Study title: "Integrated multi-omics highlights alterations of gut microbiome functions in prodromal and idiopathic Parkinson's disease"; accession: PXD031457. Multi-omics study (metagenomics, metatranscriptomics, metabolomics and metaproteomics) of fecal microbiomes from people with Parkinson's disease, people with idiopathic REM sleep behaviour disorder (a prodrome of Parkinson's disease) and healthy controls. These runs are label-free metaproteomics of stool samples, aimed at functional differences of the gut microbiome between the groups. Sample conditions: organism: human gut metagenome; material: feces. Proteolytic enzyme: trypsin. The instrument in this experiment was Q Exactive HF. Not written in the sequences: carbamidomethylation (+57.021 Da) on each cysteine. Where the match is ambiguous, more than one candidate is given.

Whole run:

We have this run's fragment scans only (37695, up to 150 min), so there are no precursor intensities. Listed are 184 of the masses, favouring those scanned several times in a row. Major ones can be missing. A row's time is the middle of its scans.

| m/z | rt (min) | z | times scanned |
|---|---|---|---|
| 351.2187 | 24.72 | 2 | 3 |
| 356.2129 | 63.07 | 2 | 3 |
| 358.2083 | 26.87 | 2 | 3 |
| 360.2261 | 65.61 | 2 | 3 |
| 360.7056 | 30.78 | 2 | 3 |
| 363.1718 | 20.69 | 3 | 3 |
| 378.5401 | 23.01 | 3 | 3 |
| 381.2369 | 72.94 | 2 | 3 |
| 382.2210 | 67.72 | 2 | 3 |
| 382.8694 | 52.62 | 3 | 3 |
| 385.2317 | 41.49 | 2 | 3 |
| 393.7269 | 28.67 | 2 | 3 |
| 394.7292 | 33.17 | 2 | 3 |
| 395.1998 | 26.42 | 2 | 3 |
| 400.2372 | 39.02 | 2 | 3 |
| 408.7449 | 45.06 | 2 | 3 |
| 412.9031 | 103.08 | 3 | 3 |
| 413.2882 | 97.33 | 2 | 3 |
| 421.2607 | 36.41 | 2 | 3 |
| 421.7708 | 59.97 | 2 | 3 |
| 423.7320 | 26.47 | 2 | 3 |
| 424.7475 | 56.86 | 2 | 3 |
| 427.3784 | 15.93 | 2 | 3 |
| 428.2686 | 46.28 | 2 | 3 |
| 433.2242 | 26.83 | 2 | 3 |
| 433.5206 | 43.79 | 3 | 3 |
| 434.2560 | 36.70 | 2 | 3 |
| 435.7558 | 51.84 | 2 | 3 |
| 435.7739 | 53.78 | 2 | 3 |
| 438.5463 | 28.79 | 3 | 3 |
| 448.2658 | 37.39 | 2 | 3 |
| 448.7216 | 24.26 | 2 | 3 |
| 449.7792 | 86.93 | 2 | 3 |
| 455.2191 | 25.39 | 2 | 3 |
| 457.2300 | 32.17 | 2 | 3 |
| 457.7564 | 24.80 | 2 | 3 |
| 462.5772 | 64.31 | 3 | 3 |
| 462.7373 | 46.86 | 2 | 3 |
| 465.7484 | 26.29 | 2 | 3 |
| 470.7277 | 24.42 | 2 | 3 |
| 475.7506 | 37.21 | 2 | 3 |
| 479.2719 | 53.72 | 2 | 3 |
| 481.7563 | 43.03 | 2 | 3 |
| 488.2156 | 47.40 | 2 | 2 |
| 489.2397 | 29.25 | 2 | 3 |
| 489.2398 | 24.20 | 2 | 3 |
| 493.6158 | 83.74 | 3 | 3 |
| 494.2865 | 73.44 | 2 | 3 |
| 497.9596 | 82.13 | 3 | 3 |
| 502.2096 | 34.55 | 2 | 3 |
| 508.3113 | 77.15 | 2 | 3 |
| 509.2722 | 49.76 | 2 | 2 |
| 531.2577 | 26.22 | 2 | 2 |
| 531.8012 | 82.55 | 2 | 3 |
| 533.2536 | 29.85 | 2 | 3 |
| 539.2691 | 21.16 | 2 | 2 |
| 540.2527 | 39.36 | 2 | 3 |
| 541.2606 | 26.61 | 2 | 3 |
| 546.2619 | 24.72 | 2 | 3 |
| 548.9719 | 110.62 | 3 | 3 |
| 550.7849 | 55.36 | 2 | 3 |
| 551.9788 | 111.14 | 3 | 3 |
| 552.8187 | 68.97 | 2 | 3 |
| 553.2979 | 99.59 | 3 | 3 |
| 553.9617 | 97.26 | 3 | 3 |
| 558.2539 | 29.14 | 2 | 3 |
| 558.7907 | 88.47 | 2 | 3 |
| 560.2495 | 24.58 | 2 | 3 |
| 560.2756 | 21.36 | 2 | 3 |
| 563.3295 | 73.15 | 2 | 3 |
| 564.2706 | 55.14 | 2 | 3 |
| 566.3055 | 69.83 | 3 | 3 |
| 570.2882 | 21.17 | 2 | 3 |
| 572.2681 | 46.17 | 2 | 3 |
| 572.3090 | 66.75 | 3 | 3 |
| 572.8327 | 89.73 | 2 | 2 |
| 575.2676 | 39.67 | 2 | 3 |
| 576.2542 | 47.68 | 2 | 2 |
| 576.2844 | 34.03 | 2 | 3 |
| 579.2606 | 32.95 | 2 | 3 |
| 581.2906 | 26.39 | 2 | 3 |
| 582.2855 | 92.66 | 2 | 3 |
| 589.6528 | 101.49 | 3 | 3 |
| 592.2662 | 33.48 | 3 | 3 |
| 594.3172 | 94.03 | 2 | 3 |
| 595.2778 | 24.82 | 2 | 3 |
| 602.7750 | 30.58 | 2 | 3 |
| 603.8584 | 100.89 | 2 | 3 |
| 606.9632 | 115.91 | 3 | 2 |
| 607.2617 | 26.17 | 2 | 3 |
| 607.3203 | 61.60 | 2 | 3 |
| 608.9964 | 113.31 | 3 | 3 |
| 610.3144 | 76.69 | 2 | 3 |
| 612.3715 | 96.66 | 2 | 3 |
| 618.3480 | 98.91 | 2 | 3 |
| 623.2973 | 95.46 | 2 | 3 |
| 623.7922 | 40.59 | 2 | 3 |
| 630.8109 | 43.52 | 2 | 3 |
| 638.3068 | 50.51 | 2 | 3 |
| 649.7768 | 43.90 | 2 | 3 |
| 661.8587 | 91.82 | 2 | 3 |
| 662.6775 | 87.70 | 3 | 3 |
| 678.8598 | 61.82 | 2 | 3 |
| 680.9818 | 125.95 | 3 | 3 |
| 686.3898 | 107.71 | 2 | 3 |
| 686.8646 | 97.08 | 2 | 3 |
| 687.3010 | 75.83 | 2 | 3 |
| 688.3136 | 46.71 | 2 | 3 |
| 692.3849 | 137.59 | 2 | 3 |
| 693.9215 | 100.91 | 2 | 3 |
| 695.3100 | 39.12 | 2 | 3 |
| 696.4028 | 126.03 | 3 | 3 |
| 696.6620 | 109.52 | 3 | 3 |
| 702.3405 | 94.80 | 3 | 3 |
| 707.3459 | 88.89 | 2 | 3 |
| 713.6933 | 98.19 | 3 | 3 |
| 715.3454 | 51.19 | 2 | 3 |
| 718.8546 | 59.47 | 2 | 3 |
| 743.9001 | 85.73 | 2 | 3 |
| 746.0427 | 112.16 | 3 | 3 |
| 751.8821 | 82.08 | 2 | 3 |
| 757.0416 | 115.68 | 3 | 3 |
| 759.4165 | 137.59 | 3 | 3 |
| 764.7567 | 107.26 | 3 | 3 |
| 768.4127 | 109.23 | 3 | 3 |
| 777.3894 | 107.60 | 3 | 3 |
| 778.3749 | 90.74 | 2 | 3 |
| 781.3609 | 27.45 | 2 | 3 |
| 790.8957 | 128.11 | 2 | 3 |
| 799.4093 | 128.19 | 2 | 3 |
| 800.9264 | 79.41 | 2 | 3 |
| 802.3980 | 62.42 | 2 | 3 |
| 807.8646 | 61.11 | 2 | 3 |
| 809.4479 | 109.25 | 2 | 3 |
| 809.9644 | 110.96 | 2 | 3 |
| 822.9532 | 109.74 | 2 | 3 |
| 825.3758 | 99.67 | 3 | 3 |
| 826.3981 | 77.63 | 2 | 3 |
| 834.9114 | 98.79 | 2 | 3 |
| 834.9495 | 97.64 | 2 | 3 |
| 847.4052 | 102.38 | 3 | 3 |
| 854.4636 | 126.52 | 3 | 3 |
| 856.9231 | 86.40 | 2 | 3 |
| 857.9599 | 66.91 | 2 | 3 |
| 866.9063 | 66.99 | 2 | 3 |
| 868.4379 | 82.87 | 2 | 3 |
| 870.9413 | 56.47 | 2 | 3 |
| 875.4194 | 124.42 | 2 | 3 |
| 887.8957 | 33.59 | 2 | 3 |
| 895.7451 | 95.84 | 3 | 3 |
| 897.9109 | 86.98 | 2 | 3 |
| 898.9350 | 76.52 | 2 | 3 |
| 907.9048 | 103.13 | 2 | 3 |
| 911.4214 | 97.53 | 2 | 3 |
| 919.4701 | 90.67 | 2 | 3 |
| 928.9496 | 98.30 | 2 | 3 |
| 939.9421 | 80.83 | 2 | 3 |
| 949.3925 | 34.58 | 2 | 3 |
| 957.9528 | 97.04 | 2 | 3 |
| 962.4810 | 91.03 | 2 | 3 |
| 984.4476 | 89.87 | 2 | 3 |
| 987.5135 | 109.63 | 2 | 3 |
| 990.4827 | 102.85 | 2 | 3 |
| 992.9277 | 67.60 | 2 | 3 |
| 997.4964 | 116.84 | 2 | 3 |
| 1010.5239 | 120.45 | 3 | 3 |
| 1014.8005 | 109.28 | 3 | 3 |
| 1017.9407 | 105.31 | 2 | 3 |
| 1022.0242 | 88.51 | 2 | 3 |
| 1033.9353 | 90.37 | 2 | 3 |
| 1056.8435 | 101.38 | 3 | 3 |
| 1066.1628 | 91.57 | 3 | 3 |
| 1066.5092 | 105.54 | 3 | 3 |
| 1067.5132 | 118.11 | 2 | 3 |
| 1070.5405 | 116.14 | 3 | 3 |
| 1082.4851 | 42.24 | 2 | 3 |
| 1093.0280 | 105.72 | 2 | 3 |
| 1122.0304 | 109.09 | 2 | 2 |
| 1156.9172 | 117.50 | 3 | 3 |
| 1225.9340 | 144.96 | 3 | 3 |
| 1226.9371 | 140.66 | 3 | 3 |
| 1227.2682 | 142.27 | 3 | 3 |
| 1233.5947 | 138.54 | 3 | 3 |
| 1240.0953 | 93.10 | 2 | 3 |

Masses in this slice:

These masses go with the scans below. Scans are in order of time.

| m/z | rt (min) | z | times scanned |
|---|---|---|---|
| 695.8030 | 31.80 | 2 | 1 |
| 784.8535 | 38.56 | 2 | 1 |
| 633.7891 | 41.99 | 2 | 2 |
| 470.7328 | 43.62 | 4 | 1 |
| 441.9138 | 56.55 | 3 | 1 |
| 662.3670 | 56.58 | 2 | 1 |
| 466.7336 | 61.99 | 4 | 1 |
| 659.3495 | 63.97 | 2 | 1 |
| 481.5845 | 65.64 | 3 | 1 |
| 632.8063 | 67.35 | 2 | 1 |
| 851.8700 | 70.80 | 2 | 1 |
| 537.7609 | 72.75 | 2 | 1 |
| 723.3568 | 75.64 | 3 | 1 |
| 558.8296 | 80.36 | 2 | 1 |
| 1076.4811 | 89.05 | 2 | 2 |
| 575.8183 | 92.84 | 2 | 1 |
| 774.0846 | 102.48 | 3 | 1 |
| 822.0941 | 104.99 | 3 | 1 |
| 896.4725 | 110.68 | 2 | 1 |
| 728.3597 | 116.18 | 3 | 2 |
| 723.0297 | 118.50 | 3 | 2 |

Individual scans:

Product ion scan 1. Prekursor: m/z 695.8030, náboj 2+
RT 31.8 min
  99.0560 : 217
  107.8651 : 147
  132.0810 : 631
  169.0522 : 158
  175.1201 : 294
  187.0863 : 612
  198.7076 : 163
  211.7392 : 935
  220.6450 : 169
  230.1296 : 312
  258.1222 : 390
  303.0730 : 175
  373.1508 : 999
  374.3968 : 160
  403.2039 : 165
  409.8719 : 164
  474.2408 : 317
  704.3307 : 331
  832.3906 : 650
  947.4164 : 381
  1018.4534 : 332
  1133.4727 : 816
Proposed peptide: AWDADQTEANNR
Confidence in the match: 0.99
Alternatives: -
Fragment assignments:
| m/z | ion |
|---|---|
| 175.1201 | y1 |
| 230.1296 | a2 |
| 258.1222 | b2 |
| 373.1508 | b3 |
| 403.2039 | y3 |
| 474.2408 | y4 |
| 704.3307 | y6 |
| 832.3906 | y7 |
| 947.4164 | y8 |
| 1018.4534 | y9 |
| 1133.4727 | y10 |

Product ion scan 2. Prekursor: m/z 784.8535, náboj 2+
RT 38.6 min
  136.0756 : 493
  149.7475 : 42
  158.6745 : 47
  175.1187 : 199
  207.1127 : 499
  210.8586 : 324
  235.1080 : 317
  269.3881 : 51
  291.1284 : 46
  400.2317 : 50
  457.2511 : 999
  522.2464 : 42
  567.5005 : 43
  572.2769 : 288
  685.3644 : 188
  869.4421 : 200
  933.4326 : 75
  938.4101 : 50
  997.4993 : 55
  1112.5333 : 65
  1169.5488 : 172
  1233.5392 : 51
Proposed peptide: AYTGDQM[+15.9949]TLDGPQR
Confidence in the match: 0.99
Alternatives: -
Fragment assignments:
| m/z | ion |
|---|---|
| 136.0756 | immonium Y |
| 175.1187 | y1 |
| 207.1127 | a2 |
| 235.1080 | b2 |
| 400.2317 | y3 |
| 457.2511 | y4 |
| 522.2464 | y9-H2O++ |
| 572.2769 | y5 |
| 685.3644 | y6 |
| 869.4421 | y8-CH4SO |
| 933.4326 | y8 |
| 997.4993 | y9-CH4SO |
| 1112.5333 | y10-CH4SO |
| 1169.5488 | y11-CH4SO |
| 1233.5392 | y11 |

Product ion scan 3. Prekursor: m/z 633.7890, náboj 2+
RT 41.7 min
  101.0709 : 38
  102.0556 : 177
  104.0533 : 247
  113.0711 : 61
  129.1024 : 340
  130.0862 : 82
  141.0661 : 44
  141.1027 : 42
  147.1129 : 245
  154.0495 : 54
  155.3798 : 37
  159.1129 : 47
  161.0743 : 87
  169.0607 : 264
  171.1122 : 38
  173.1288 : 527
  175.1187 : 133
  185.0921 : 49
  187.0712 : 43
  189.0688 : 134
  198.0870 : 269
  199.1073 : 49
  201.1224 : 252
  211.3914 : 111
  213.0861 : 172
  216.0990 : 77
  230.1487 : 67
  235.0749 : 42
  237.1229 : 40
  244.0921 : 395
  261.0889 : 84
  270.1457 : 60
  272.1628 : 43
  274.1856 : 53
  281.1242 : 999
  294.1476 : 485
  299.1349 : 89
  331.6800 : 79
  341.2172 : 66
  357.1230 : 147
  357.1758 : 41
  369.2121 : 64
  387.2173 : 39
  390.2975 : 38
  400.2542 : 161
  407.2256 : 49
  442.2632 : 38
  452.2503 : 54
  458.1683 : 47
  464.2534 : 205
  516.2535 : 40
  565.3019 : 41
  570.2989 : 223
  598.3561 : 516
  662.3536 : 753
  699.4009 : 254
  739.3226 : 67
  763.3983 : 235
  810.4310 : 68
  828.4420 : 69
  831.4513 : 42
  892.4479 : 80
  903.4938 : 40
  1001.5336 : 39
Proposed peptide: EGGMETPTGIM[+15.9949]K
Confidence in the match: 0.99
Alternatives: -
Fragment assignments:
| m/z | ion |
|---|---|
| 102.0556 | a1 |
| 104.0533 | immonium M |
| 129.1024 | y1-H2O |
| 130.0862 | y1-NH3 |
| 147.1129 | y1 |
| 169.0607 | b2-H2O |
| 187.0712 | b2 |
| 216.0990 | a3 |
| 230.1487 | y2-CH4SO |
| 244.0921 | b3 |
| 272.1628 | int TGI |
| 294.1476 | y2 |
| 331.6800 | y6++ |
| 357.1230 | b4-H2O |
| 357.1758 | int TPTG |
| 369.2121 | int PTGI |
| 400.2542 | y4-CH4SO |
| 464.2534 | y4 |
| 565.3019 | y5 |
| 598.3561 | y6-CH4SO |
| 662.3536 | y6 |
| 699.4009 | y7-CH4SO |
| 763.3983 | y7 |
| 828.4420 | y8-CH4SO |
| 892.4479 | y8 |

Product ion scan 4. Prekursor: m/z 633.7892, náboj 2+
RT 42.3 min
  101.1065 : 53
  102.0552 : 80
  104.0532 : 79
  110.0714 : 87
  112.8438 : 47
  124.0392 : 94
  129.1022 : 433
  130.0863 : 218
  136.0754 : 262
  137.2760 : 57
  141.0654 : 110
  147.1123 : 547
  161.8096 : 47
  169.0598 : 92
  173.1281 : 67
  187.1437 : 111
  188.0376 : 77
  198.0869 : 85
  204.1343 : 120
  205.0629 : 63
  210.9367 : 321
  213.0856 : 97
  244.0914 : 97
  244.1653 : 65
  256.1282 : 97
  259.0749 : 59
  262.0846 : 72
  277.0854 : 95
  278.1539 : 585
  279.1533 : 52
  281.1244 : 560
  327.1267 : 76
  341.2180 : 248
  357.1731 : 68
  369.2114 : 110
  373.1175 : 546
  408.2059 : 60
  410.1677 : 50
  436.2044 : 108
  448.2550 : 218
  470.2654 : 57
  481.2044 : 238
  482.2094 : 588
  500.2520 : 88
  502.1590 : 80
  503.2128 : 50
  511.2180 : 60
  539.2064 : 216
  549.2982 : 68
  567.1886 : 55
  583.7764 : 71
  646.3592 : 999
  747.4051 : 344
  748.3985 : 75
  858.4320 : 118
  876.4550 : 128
Proposed peptide: EGGM[+15.9949]ETPTGIMK
Confidence in the match: 0.99
Alternatives: -
Fragment assignments:
| m/z | ion |
|---|---|
| 101.1065 | immonium K |
| 102.0552 | a1 |
| 104.0532 | immonium M |
| 129.1022 | y1-H2O |
| 130.0863 | y1-NH3 |
| 147.1123 | y1 |
| 169.0598 | b2-H2O |
| 205.0629 | int GM[+15.9949] |
| 244.0914 | b3 |
| 256.1282 | int PTG |
| 259.0749 | int M[+15.9949]E-H2O |
| 262.0846 | int GGM[+15.9949] |
| 277.0854 | int M[+15.9949]E |
| 278.1539 | y2 |
| 327.1267 | b4-CH4SO |
| 357.1731 | int TPTG |
| 369.2114 | int PTGI |
| 373.1175 | b4-H2O |
| 448.2550 | y4 |
| 500.2520 | int PTGIM |
| 502.1590 | b5-H2O |
| 549.2982 | y5 |
| 646.3592 | y6 |
| 747.4051 | y7 |
| 858.4320 | y8-H2O |
| 876.4550 | y8 |

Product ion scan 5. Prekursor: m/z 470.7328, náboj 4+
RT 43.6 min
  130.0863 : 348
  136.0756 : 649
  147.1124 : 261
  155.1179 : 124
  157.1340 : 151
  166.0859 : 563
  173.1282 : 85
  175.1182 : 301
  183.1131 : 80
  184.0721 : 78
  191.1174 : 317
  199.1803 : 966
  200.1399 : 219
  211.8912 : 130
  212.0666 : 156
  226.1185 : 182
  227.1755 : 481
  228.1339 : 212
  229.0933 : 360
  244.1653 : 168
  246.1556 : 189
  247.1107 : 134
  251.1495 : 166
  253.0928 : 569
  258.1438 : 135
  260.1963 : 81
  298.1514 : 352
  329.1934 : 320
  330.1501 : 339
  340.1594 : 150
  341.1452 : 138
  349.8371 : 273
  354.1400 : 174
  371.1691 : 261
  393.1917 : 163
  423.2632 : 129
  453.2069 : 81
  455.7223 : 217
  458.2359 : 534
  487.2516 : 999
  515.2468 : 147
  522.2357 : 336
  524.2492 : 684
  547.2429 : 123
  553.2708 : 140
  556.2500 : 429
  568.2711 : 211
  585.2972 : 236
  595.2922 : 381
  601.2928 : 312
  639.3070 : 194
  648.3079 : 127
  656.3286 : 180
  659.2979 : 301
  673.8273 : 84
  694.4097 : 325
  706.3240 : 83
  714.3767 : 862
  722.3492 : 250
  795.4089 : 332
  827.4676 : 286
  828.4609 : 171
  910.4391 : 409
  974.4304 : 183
Proposed peptide: KNNLDAIHDTVHEM[+15.9949]AR
Confidence in the match: 0.99
Alternatives: -
Fragment assignments:
| m/z | ion |
|---|---|
| 175.1182 | y1 |
| 226.1185 | b2-NH3 |
| 246.1556 | y2 |
| 298.1514 | y5-CH4SO++ |
| 329.1934 | a3 |
| 330.1501 | y5++ |
| 340.1594 | b3-NH3 |
| 354.1400 | int HDT |
| 371.1691 | y9+++ |
| 393.1917 | y3 |
| 453.2069 | int HDTV |
| 458.2359 | y4-CH4SO |
| 522.2357 | y4 |
| 524.2492 | y9-CH4SO++ |
| 547.2429 | y9-H2O++ |
| 553.2708 | b10-NH3++ |
| 556.2500 | y9++ |
| 568.2711 | b5-NH3 |
| 585.2972 | b5 |
| 595.2922 | y5-CH4SO |
| 639.3070 | b6-NH3 |
| 648.3079 | y11++ |
| 656.3286 | b6 |
| 659.2979 | y5 |
| 795.4089 | y7-CH4SO |
| 910.4391 | y8-CH4SO |
| 974.4304 | y8 |

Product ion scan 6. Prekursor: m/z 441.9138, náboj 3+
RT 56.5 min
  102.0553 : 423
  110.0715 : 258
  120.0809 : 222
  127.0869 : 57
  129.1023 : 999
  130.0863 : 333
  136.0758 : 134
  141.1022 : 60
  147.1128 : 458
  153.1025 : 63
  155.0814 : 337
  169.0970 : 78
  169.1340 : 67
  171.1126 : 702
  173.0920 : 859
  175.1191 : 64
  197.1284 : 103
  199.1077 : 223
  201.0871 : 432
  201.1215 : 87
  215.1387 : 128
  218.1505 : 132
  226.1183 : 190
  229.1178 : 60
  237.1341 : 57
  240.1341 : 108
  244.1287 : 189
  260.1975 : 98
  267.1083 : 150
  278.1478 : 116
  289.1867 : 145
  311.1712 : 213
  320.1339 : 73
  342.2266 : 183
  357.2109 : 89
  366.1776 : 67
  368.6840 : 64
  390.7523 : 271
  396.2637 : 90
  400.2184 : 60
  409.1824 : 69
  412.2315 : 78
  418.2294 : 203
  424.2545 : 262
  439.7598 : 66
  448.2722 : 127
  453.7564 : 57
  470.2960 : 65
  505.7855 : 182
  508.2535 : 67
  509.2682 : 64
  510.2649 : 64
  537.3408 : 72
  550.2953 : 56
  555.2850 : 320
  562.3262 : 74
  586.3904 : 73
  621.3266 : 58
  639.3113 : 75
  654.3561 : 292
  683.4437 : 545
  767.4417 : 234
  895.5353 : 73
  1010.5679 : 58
Proposed peptide: AEIDKLVHEAAK
Confidence in the match: 0.99
Alternatives: -
Fragment assignments:
| m/z | ion |
|---|---|
| 102.0553 | immonium E |
| 110.0715 | immonium H |
| 129.1023 | y1-H2O |
| 130.0863 | y1-NH3 |
| 147.1128 | y1 |
| 173.0920 | a2 |
| 201.0871 | b2 |
| 201.1215 | y2-NH3 |
| 218.1505 | y2 |
| 278.1478 | y5++ |
| 289.1867 | y3 |
| 357.2109 | int IDK |
| 366.1776 | int VHE |
| 400.2184 | y4-H2O |
| 409.1824 | int HEAA |
| 418.2294 | y4 |
| 439.7598 | y8-NH3++ |
| 448.2722 | y8++ |
| 453.7564 | b8++ |
| 470.2960 | int IDKL |
| 505.7855 | y9++ |
| 509.2682 | b9-H2O++ |
| 555.2850 | y5 |
| 562.3262 | y10++ |
| 654.3561 | y6 |
| 767.4417 | y7 |
| 895.5353 | y8 |
| 1010.5679 | y9 |

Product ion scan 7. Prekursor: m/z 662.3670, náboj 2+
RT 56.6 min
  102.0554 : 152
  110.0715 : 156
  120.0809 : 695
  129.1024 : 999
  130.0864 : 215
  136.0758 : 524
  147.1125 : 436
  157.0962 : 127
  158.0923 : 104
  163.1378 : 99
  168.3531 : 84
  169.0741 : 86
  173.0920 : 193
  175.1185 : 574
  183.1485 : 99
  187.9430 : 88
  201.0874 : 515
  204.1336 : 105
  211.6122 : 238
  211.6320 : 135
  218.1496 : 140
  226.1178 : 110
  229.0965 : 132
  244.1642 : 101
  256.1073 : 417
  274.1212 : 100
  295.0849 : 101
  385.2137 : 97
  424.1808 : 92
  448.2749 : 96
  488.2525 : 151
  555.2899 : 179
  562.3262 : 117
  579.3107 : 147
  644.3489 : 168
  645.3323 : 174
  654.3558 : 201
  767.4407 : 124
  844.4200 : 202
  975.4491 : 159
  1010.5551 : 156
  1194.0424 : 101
Same neutral mass as scan 6, at another charge and at about the same time. Recurring here: scan 6's y1, y2, y5, y6, y7, y8++, y9 and y10++.
Proposed peptide: AEIDKLVHEAAK
Confidence in the match: 0.99
Alternatives: -
Fragment assignments:
| m/z | ion |
|---|---|
| 102.0554 | immonium E |
| 110.0715 | immonium H |
| 129.1024 | y1-H2O |
| 130.0864 | y1-NH3 |
| 147.1125 | y1 |
| 173.0920 | a2 |
| 201.0874 | b2 |
| 218.1496 | y2 |
| 448.2749 | y8++ |
| 555.2899 | y5 |
| 562.3262 | y10++ |
| 654.3558 | y6 |
| 767.4407 | y7 |
| 1010.5551 | y9 |

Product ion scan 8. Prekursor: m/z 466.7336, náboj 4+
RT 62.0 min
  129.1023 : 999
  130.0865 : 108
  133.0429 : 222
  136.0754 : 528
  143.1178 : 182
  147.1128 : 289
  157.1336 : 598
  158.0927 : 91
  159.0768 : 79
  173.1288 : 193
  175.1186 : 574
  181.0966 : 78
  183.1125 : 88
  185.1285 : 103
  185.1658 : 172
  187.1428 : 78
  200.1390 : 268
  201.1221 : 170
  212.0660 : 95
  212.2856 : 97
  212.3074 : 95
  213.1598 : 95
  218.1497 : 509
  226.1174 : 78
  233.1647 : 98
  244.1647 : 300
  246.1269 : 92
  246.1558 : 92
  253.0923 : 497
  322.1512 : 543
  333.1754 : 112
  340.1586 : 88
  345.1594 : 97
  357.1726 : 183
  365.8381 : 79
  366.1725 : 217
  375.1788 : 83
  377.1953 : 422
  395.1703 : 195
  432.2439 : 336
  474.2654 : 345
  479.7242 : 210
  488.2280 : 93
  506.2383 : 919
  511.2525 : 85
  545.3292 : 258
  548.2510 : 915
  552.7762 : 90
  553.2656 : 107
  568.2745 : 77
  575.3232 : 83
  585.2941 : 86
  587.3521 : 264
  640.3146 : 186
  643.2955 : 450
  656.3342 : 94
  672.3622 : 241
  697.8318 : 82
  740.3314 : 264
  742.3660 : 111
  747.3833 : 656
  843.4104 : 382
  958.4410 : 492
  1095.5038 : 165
Against scan 5, this peptide measures about 16.00 Da lighter. The peaks in common include scan 5's b5, b6, y1 and y2. Shifted by that mass, divided by the ion's charge: that scan's y3 to 377.1953, y4 to 506.2383, y5 to 643.2955, y5++ to 322.1512, y8 to 958.4410.
Proposed peptide: KNNLDAIHDTVHEMAR
Confidence in the match: 0.99
Alternatives: -
Fragment assignments:
| m/z | ion |
|---|---|
| 157.1336 | int AI-CO |
| 158.0927 | y1-NH3 |
| 173.1288 | int TV-CO |
| 175.1186 | y1 |
| 183.1125 | int TV-H2O |
| 185.1285 | int AI |
| 201.1221 | int TV |
| 226.1174 | b2-NH3 |
| 246.1558 | y2 |
| 253.0923 | int HD |
| 322.1512 | y5++ |
| 340.1586 | b3-NH3 |
| 365.8381 | y9+++ |
| 377.1953 | y3 |
| 479.7242 | y8++ |
| 488.2280 | y4-H2O |
| 506.2383 | y4 |
| 511.2525 | b9++ |
| 548.2510 | y9++ |
| 552.7762 | b10-H2O++ |
| 553.2656 | b10-NH3++ |
| 568.2745 | b5-NH3 |
| 585.2941 | b5 |
| 640.3146 | y11++ |
| 643.2955 | y5 |
| 656.3342 | b6 |
| 697.8318 | y12++ |
| 742.3660 | y6 |
| 843.4104 | y7 |
| 958.4410 | y8 |
| 1095.5038 | y9 |

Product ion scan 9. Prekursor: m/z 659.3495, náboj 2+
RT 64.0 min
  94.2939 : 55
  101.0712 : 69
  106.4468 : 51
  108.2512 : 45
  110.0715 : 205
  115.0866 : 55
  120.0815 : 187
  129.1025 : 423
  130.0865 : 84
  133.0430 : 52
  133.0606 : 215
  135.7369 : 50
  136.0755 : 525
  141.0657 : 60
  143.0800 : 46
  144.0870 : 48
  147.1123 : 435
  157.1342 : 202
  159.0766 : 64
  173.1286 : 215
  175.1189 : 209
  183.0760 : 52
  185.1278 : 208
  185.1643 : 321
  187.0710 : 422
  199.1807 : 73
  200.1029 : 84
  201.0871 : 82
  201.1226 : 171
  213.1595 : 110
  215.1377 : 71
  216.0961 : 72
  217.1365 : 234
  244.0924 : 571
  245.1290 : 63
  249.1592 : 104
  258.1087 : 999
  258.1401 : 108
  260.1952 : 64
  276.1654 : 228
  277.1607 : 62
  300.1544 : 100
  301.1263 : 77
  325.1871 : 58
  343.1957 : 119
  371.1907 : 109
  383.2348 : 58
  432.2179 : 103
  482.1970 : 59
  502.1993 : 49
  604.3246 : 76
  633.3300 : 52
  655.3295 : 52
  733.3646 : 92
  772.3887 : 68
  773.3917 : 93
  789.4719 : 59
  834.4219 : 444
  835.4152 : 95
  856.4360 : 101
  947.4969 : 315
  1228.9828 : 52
Proposed peptide: ADALLTESEQIK
Confidence in the match: 0.99
Alternatives: -
Fragment assignments:
| m/z | ion |
|---|---|
| 101.0712 | immonium Q |
| 129.1025 | y1-H2O |
| 130.0865 | y1-NH3 |
| 147.1123 | y1 |
| 159.0766 | a2 |
| 187.0710 | b2 |
| 258.1087 | b3 |
| 260.1952 | y2 |
| 300.1544 | int DAL |
| 343.1957 | a4 |
| 371.1907 | b4 |
| 604.3246 | y5 |
| 733.3646 | y6 |
| 834.4219 | y7 |
| 947.4969 | y8 |

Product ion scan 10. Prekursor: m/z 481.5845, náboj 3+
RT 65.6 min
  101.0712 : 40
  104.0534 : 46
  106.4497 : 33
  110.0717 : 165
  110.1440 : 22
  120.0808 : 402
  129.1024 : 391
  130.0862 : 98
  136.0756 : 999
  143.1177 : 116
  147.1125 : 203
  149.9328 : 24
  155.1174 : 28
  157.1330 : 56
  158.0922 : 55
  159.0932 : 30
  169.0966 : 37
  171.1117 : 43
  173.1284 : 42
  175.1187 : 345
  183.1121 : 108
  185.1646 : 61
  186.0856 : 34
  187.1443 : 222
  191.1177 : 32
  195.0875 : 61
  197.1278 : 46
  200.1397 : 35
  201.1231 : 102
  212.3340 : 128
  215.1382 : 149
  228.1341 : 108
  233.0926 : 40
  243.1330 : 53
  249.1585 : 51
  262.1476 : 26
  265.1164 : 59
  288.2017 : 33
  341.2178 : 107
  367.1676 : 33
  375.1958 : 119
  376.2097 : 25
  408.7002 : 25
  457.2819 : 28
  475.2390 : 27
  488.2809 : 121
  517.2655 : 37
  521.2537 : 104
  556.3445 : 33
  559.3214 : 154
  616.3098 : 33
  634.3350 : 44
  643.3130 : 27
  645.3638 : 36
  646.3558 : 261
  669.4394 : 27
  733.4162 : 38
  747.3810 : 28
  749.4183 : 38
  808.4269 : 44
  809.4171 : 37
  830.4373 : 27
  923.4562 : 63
Proposed peptide: GHTAPGLYSALAQ[+0.9840]R
Confidence in the match: 0.98
Alternatives: -
Fragment assignments:
| m/z | ion |
|---|---|
| 110.0717 | immonium H |
| 136.0756 | immonium Y |
| 143.1177 | int GL-CO |
| 158.0922 | y1-NH3 |
| 169.0966 | int AP |
| 171.1117 | int GL |
| 175.1187 | y1 |
| 195.0875 | b2 |
| 367.1676 | b4 |
| 375.1958 | y3 |
| 488.2809 | y4 |
| 521.2537 | b6 |
| 559.3214 | y5 |
| 616.3098 | b7-H2O |
| 634.3350 | b7 |
| 646.3558 | y6 |
| 809.4171 | y7 |

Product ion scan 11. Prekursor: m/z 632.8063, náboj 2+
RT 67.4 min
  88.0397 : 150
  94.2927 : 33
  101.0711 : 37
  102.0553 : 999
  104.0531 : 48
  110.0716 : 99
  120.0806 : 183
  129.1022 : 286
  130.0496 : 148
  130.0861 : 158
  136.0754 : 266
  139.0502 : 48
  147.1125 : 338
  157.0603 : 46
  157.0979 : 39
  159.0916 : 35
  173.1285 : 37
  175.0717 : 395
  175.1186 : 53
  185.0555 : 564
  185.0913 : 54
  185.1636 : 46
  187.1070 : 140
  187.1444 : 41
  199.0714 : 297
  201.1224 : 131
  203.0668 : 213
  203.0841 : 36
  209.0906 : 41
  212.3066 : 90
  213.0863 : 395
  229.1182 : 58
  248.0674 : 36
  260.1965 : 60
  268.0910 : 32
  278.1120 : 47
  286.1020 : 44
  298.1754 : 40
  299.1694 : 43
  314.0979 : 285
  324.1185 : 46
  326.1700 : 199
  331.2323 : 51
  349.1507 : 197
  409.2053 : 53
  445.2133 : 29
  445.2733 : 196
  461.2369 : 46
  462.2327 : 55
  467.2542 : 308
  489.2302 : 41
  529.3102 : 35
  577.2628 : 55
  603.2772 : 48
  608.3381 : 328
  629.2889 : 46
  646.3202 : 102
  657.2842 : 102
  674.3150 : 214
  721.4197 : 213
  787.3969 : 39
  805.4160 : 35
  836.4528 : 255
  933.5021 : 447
Proposed peptide: DSEPDIYNAIK
Confidence in the match: 0.99
Alternatives: -
Fragment assignments:
| m/z | ion |
|---|---|
| 88.0397 | a1 |
| 102.0553 | immonium E |
| 129.1022 | y1-H2O |
| 130.0861 | y1-NH3 |
| 136.0754 | immonium Y |
| 147.1125 | y1 |
| 175.0717 | a2 |
| 185.0555 | b2-H2O |
| 185.0913 | int PD-CO |
| 201.1224 | int DI-CO |
| 203.0668 | b2 |
| 213.0863 | int PD |
| 229.1182 | int DI |
| 260.1965 | y2 |
| 278.1120 | int YN |
| 299.1694 | int NAI |
| 314.0979 | b3-H2O |
| 326.1700 | int PDI |
| 331.2323 | y3 |
| 349.1507 | int YNA |
| 445.2733 | y4 |
| 462.2327 | int IYNA |
| 467.2542 | y8++ |
| 489.2302 | int PDIY |
| 603.2772 | int PDIYN |
| 608.3381 | y5 |
| 674.3150 | int PDIYNA |
| 721.4197 | y6 |
| 836.4528 | y7 |
| 933.5021 | y8 |

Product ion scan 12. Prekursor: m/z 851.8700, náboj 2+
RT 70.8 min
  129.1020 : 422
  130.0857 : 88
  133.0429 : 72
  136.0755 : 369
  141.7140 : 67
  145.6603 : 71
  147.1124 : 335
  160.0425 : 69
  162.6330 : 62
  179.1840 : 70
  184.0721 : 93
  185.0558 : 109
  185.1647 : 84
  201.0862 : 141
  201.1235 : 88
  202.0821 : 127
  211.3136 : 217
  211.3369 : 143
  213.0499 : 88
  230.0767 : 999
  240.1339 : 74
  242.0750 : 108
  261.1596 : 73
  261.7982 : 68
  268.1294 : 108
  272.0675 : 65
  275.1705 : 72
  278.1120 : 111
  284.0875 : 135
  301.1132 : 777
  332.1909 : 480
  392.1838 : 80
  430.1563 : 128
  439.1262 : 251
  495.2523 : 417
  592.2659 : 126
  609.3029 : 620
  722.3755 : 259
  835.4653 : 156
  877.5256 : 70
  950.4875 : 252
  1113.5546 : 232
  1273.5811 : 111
Proposed peptide: NDAECYDLINYGQK
Confidence in the match: 0.99
Alternatives: -
Fragment assignments:
| m/z | ion |
|---|---|
| 129.1020 | y1-H2O |
| 130.0857 | y1-NH3 |
| 133.0429 | immonium C(cam) |
| 136.0755 | immonium Y |
| 147.1124 | y1 |
| 201.0862 | int AE |
| 202.0821 | a2 |
| 213.0499 | b2-NH3 |
| 230.0767 | b2 |
| 275.1705 | y2 |
| 278.1120 | int NY |
| 284.0875 | b3-NH3 |
| 301.1132 | b3 |
| 332.1909 | y3 |
| 430.1563 | b4 |
| 439.1262 | int CYD |
| 495.2523 | y4 |
| 592.2659 | y5-NH3 |
| 609.3029 | y5 |
| 722.3755 | y6 |
| 835.4653 | y7 |
| 950.4875 | y8 |
| 1113.5546 | y9 |
| 1273.5811 | y10 |

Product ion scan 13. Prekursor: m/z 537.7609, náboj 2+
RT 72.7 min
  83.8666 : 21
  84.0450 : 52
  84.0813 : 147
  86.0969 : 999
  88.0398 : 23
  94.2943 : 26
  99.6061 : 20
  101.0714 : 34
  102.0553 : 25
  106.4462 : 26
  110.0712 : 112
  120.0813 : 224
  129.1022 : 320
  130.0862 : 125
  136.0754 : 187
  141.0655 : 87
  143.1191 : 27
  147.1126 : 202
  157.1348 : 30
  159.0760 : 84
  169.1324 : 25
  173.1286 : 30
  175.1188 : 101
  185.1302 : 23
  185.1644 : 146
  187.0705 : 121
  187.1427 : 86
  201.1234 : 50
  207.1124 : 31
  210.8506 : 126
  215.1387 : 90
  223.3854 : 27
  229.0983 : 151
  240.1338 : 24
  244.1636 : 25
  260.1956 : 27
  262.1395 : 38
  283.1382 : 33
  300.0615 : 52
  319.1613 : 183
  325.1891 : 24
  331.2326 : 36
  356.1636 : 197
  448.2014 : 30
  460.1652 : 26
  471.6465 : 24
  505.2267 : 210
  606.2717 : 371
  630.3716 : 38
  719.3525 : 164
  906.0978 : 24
Proposed peptide: no peptide assigned

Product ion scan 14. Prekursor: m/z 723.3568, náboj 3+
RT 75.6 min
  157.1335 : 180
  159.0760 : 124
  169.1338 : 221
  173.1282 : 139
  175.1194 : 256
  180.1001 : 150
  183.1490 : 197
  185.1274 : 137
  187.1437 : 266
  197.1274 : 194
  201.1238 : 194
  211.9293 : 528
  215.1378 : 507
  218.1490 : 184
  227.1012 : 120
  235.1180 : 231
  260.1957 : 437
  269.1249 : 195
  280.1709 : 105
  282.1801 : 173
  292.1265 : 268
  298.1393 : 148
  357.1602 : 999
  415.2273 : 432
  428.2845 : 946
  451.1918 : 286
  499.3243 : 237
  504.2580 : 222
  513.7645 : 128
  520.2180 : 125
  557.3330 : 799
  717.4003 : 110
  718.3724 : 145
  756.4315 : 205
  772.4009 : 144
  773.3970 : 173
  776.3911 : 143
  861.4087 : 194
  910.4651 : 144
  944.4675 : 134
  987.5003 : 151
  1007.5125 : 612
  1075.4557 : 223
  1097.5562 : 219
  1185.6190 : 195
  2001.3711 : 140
Proposed peptide: CPVYQNVDALPHTDPAEIK at M+1
Confidence in the match: 0.90
Alternatives: -
Fragment assignments:
| m/z | ion |
|---|---|
| 260.1957 | y2 |
| 282.1801 | int ALP |
| 298.1393 | int PAE |
| 357.1602 | b3 |
| 451.1918 | int PHTD |
| 504.2580 | y9++ |
| 520.2180 | b4 |
| 557.3330 | y5 |
| 773.3970 | y7 |
| 861.4087 | b7 |
| 910.4651 | y8 |
| 1007.5125 | y9 |

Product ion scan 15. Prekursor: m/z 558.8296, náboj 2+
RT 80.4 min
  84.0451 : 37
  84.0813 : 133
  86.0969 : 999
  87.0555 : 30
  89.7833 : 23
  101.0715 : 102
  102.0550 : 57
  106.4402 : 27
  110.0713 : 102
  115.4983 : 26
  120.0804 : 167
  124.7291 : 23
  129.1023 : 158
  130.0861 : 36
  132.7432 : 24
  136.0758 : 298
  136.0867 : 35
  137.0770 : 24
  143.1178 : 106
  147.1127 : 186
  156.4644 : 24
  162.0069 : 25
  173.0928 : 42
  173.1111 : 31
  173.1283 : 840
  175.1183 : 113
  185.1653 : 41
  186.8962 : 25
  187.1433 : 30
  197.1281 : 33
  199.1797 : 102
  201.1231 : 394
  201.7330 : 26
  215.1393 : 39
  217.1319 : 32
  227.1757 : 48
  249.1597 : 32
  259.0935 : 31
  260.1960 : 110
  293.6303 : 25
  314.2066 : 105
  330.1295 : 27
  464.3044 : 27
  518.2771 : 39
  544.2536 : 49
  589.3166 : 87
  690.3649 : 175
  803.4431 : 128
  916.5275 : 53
Proposed peptide: SILLTAEELK
Confidence in the match: 0.99
Alternatives: -
Fragment assignments:
| m/z | ion |
|---|---|
| 84.0451 | immonium E-H2O |
| 84.0813 | immonium K-NH3 |
| 86.0969 | immonium L/I |
| 102.0550 | immonium E |
| 129.1023 | y1-H2O |
| 130.0861 | y1-NH3 |
| 147.1127 | y1 |
| 173.0928 | int TA |
| 173.1283 | a2 |
| 187.1433 | int LT-CO |
| 197.1281 | int LT-H2O |
| 199.1797 | int IL-CO |
| 201.1231 | b2 |
| 215.1393 | int LT |
| 227.1757 | int IL |
| 259.0935 | int EE |
| 260.1960 | y2 |
| 314.2066 | b3 |
| 330.1295 | int AEE |
| 518.2771 | y4 |
| 589.3166 | y5 |
| 690.3649 | y6 |
| 803.4431 | y7 |
| 916.5275 | y8 |

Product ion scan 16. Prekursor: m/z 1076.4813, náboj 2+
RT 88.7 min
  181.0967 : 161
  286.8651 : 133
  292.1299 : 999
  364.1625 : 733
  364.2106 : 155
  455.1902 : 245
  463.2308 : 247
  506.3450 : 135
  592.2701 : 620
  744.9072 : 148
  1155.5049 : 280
Proposed peptide: YQYADSVVAGDDYIEVCGK
Confidence in the match: 0.90
Alternatives: -
Fragment assignments:
| m/z | ion |
|---|---|
| 292.1299 | b2 |
| 364.1625 | y3 |
| 455.1902 | b3 |
| 463.2308 | y4 |
| 592.2701 | y5 |
| 1155.5049 | y10 |

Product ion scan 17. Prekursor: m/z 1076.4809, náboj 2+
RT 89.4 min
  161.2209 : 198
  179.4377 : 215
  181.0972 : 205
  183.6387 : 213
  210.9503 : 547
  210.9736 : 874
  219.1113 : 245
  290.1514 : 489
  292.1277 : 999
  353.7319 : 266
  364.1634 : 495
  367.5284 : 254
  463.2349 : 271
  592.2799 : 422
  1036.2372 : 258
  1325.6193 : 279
The same precursor as scan 16. The peaks in common include that scan's b2, y3, y4 and y5.
Proposed peptide: YQYADSVVAGDDYIEVCGK
Confidence in the match: 0.90
Alternatives: -
Fragment assignments:
| m/z | ion |
|---|---|
| 292.1277 | b2 |
| 364.1634 | y3 |
| 463.2349 | y4 |
| 592.2799 | y5 |
| 1325.6193 | y12 |

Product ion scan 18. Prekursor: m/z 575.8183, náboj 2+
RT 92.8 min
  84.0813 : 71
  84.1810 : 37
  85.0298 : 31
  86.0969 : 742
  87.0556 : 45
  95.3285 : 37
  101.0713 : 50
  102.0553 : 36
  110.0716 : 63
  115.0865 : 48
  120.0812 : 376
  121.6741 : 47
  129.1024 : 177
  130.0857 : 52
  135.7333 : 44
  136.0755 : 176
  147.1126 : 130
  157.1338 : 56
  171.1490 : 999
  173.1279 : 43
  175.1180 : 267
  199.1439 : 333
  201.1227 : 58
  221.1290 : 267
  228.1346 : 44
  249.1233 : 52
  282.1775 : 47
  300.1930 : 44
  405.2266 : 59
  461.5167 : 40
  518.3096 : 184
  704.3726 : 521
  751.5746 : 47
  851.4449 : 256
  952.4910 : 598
Proposed peptide: VVTFGEVMLR
Confidence in the match: 0.55
Alternatives: VVTFGEIMVR (confidence 0.25)
Fragment assignments for the first candidate:
| m/z | ion |
|---|---|
| 86.0969 | immonium L/I |
| 102.0553 | immonium E |
| 120.0812 | immonium F |
| 171.1490 | a2 |
| 173.1279 | int VT-CO |
| 175.1180 | y1 |
| 199.1439 | b2 |
| 201.1227 | int VT |
| 221.1290 | int TF-CO |
| 249.1233 | int TF |
| 282.1775 | b3-H2O |
| 300.1930 | b3 |
| 518.3096 | y4 |
| 704.3726 | y6 |
| 851.4449 | y7 |
| 952.4910 | y8 |

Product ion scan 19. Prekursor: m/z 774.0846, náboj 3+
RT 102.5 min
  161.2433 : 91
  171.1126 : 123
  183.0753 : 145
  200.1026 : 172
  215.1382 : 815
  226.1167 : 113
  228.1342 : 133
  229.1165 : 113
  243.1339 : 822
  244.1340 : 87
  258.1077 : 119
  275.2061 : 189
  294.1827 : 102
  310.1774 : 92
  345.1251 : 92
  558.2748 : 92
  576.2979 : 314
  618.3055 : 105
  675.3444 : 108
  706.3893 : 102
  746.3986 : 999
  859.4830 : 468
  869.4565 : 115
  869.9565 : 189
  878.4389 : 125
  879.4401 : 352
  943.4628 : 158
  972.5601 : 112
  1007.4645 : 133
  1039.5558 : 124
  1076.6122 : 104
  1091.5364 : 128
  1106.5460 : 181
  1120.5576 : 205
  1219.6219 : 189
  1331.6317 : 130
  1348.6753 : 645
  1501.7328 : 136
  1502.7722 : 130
Proposed peptide: IEAGVIHVGDEVEILGLGEDKK
Confidence in the match: 0.90
Alternatives: -
Fragment assignments:
| m/z | ion |
|---|---|
| 171.1126 | int LG |
| 215.1382 | a2 |
| 228.1342 | int AGV |
| 229.1165 | int EV |
| 243.1339 | b2 |
| 258.1077 | int EAG |
| 275.2061 | y2 |
| 558.2748 | y5-H2O |
| 576.2979 | y5 |
| 746.3986 | y7 |
| 859.4830 | y8 |
| 869.4565 | y16++ |
| 869.9565 | y16++ M+1 |
| 972.5601 | y9 |
| 1039.5558 | y20++ |
| 1120.5576 | b11 |
| 1219.6219 | b12 |
| 1348.6753 | b13 |

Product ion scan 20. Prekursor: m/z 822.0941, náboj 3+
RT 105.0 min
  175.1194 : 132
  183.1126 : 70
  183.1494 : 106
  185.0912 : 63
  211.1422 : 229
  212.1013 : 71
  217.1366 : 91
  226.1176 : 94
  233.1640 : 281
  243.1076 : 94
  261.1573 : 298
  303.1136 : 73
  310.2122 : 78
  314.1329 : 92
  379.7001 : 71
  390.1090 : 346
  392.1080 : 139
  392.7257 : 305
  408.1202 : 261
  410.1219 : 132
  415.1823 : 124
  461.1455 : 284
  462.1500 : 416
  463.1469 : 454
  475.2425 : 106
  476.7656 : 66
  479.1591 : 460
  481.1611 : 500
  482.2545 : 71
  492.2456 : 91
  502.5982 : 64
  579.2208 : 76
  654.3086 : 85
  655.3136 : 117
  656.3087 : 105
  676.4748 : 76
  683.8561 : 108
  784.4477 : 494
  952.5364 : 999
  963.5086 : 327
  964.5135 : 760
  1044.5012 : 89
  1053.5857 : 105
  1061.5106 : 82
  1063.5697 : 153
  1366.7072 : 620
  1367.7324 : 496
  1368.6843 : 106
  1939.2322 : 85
Proposed peptide: IFFANQTYLPSETPAPLVHYR
Confidence in the match: 0.90
Alternatives: -
Fragment assignments:
| m/z | ion |
|---|---|
| 175.1194 | y1 |
| 233.1640 | a2 |
| 261.1573 | b2 |
| 310.2122 | int PLV |
| 314.1329 | int PSE |
| 392.7257 | y6++ |
| 415.1823 | int PSET |
| 475.2425 | y3 |
| 476.7656 | y8++ |
| 683.8561 | y12++ |
| 784.4477 | y6 |
| 952.5364 | y8 |
| 1053.5857 | y9 |
| 1366.7072 | y12 |

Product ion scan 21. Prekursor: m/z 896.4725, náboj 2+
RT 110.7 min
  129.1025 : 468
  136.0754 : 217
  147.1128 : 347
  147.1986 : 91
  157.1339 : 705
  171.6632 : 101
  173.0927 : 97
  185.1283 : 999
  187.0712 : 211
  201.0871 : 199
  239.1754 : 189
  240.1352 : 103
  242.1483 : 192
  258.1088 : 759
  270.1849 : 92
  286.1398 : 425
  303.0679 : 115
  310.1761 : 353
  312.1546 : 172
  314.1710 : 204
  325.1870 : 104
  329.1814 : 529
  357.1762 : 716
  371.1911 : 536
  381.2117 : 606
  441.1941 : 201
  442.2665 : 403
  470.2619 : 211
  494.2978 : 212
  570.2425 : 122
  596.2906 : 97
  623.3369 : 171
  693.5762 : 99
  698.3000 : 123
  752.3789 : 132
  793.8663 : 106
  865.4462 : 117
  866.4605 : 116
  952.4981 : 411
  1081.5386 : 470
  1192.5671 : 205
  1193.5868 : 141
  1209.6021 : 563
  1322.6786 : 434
Proposed peptide: IAEGVLQESLEEIAYK
Confidence in the match: 0.99
Alternatives: -
Fragment assignments:
| m/z | ion |
|---|---|
| 129.1025 | y1-H2O |
| 136.0754 | immonium Y |
| 147.1128 | y1 |
| 157.1339 | a2 |
| 173.0927 | int AE-CO |
| 185.1283 | b2 |
| 187.0712 | int EG |
| 201.0871 | int AE |
| 242.1483 | int LQ |
| 258.1088 | int QE |
| 286.1398 | int EGV |
| 310.1761 | y2 |
| 314.1710 | b3 |
| 357.1762 | int AEGV |
| 371.1911 | b4 |
| 381.2117 | y3 |
| 442.2665 | a5 |
| 470.2619 | b5 |
| 494.2978 | y4 |
| 596.2906 | y10-H2O++ |
| 623.3369 | y5 |
| 752.3789 | y6 |
| 952.4981 | y8 |
| 1081.5386 | y9 |
| 1192.5671 | y10-NH3 |
| 1209.6021 | y10 |
| 1322.6786 | y11 |

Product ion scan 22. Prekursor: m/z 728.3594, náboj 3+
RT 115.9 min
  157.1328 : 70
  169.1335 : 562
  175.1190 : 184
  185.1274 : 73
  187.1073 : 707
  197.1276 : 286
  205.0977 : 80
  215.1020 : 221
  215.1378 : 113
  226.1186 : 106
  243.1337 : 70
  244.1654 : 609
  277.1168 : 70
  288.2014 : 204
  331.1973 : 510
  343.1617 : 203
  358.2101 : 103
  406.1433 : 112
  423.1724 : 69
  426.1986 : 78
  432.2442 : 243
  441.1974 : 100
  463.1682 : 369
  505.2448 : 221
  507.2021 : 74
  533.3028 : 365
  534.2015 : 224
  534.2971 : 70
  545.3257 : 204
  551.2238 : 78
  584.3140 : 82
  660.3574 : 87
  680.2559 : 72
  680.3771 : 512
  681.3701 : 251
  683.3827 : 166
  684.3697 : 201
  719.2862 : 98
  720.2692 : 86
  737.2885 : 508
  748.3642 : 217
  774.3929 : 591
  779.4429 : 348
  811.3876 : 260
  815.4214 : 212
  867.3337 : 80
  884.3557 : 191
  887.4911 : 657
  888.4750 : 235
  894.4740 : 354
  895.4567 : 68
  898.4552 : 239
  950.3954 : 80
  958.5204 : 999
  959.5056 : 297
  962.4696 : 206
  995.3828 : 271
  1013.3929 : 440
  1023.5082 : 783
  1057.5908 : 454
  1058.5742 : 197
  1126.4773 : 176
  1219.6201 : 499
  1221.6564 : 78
Proposed peptide: QM[+15.9949]FGAEGFEIVAINDLTSPK
Confidence in the match: 0.99
Alternatives: -
Fragment assignments:
| m/z | ion |
|---|---|
| 157.1328 | int AI-CO |
| 185.1274 | int AI |
| 197.1276 | int LT-H2O |
| 205.0977 | int FG |
| 215.1378 | int LT |
| 243.1337 | int EI |
| 244.1654 | y2 |
| 277.1168 | int FE |
| 331.1973 | y3 |
| 343.1617 | int IND |
| 406.1433 | b3-NH3 |
| 423.1724 | b3 |
| 432.2442 | y4 |
| 463.1682 | b4-NH3 |
| 534.2015 | b5-NH3 |
| 545.3257 | y5 |
| 551.2238 | b5 |
| 660.3574 | y6 |
| 719.2862 | b7-H2O |
| 720.2692 | b7-NH3 |
| 737.2885 | b7 |
| 774.3929 | y7 |
| 867.3337 | b8-NH3 |
| 884.3557 | b8 |
| 887.4911 | y8 |
| 958.5204 | y9 |
| 995.3828 | b9-H2O |
| 1013.3929 | b9 |
| 1057.5908 | y10 |
| 1126.4773 | b10 |

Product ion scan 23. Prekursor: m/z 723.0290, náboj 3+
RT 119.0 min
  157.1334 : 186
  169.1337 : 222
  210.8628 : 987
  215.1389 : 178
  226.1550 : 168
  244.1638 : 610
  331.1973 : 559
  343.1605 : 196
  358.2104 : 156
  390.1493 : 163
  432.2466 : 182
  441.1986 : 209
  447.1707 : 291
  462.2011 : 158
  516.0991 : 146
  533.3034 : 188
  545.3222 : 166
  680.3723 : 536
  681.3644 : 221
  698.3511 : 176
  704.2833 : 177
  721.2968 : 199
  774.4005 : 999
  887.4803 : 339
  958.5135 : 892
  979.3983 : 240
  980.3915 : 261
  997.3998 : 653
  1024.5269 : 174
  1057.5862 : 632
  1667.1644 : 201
Compared with scan 22, this peptide measures about 15.99 Da lighter. Shared peaks include that scan's y2, y3, y4, y5, y7, y8, y9 and y10. Shifted by that mass: that scan's b7 to 721.2968, b9 to 997.3998.
Proposed peptide: QMFGAEGFEIVAINDLTSPK
Confidence in the match: 0.99
Alternatives: -
Fragment assignments:
| m/z | ion |
|---|---|
| 215.1389 | int LT |
| 226.1550 | y2-H2O |
| 244.1638 | y2 |
| 331.1973 | y3 |
| 343.1605 | int IND |
| 390.1493 | b3-NH3 |
| 432.2466 | y4 |
| 447.1707 | b4-NH3 |
| 545.3222 | y5 |
| 704.2833 | b7-NH3 |
| 721.2968 | b7 |
| 774.4005 | y7 |
| 887.4803 | y8 |
| 958.5135 | y9 |
| 979.3983 | b9-H2O |
| 980.3915 | b9-NH3 |
| 997.3998 | b9 |
| 1057.5862 | y10 |

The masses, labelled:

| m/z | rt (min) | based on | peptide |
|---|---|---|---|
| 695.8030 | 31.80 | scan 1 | AWDADQTEANNR |
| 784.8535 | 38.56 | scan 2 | AYTGDQM[+15.9949]TLDGPQR |
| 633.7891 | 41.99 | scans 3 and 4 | EGGMETPTGIM[+15.9949]K |
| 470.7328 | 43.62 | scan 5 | KNNLDAIHDTVHEM[+15.9949]AR |
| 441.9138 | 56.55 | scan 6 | AEIDKLVHEAAK |
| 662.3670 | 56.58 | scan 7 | AEIDKLVHEAAK |
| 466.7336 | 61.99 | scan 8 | KNNLDAIHDTVHEMAR |
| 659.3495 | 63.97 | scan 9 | ADALLTESEQIK |
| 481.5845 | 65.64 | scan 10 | GHTAPGLYSALAQ[+0.9840]R |
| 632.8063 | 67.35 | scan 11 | DSEPDIYNAIK |
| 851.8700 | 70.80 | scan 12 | NDAECYDLINYGQK |
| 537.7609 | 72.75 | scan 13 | not assigned |
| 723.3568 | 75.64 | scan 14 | CPVYQNVDALPHTDPAEIK at M+1 |
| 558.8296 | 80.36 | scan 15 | SILLTAEELK |
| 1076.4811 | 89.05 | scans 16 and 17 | YQYADSVVAGDDYIEVCGK |
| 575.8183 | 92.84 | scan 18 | VVTFGEVMLR (uncertain) |
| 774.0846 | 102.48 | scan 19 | IEAGVIHVGDEVEILGLGEDKK |
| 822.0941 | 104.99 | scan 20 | IFFANQTYLPSETPAPLVHYR |
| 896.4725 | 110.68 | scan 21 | IAEGVLQESLEEIAYK |
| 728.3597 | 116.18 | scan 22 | QM[+15.9949]FGAEGFEIVAINDLTSPK |
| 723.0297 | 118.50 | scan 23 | QMFGAEGFEIVAINDLTSPK |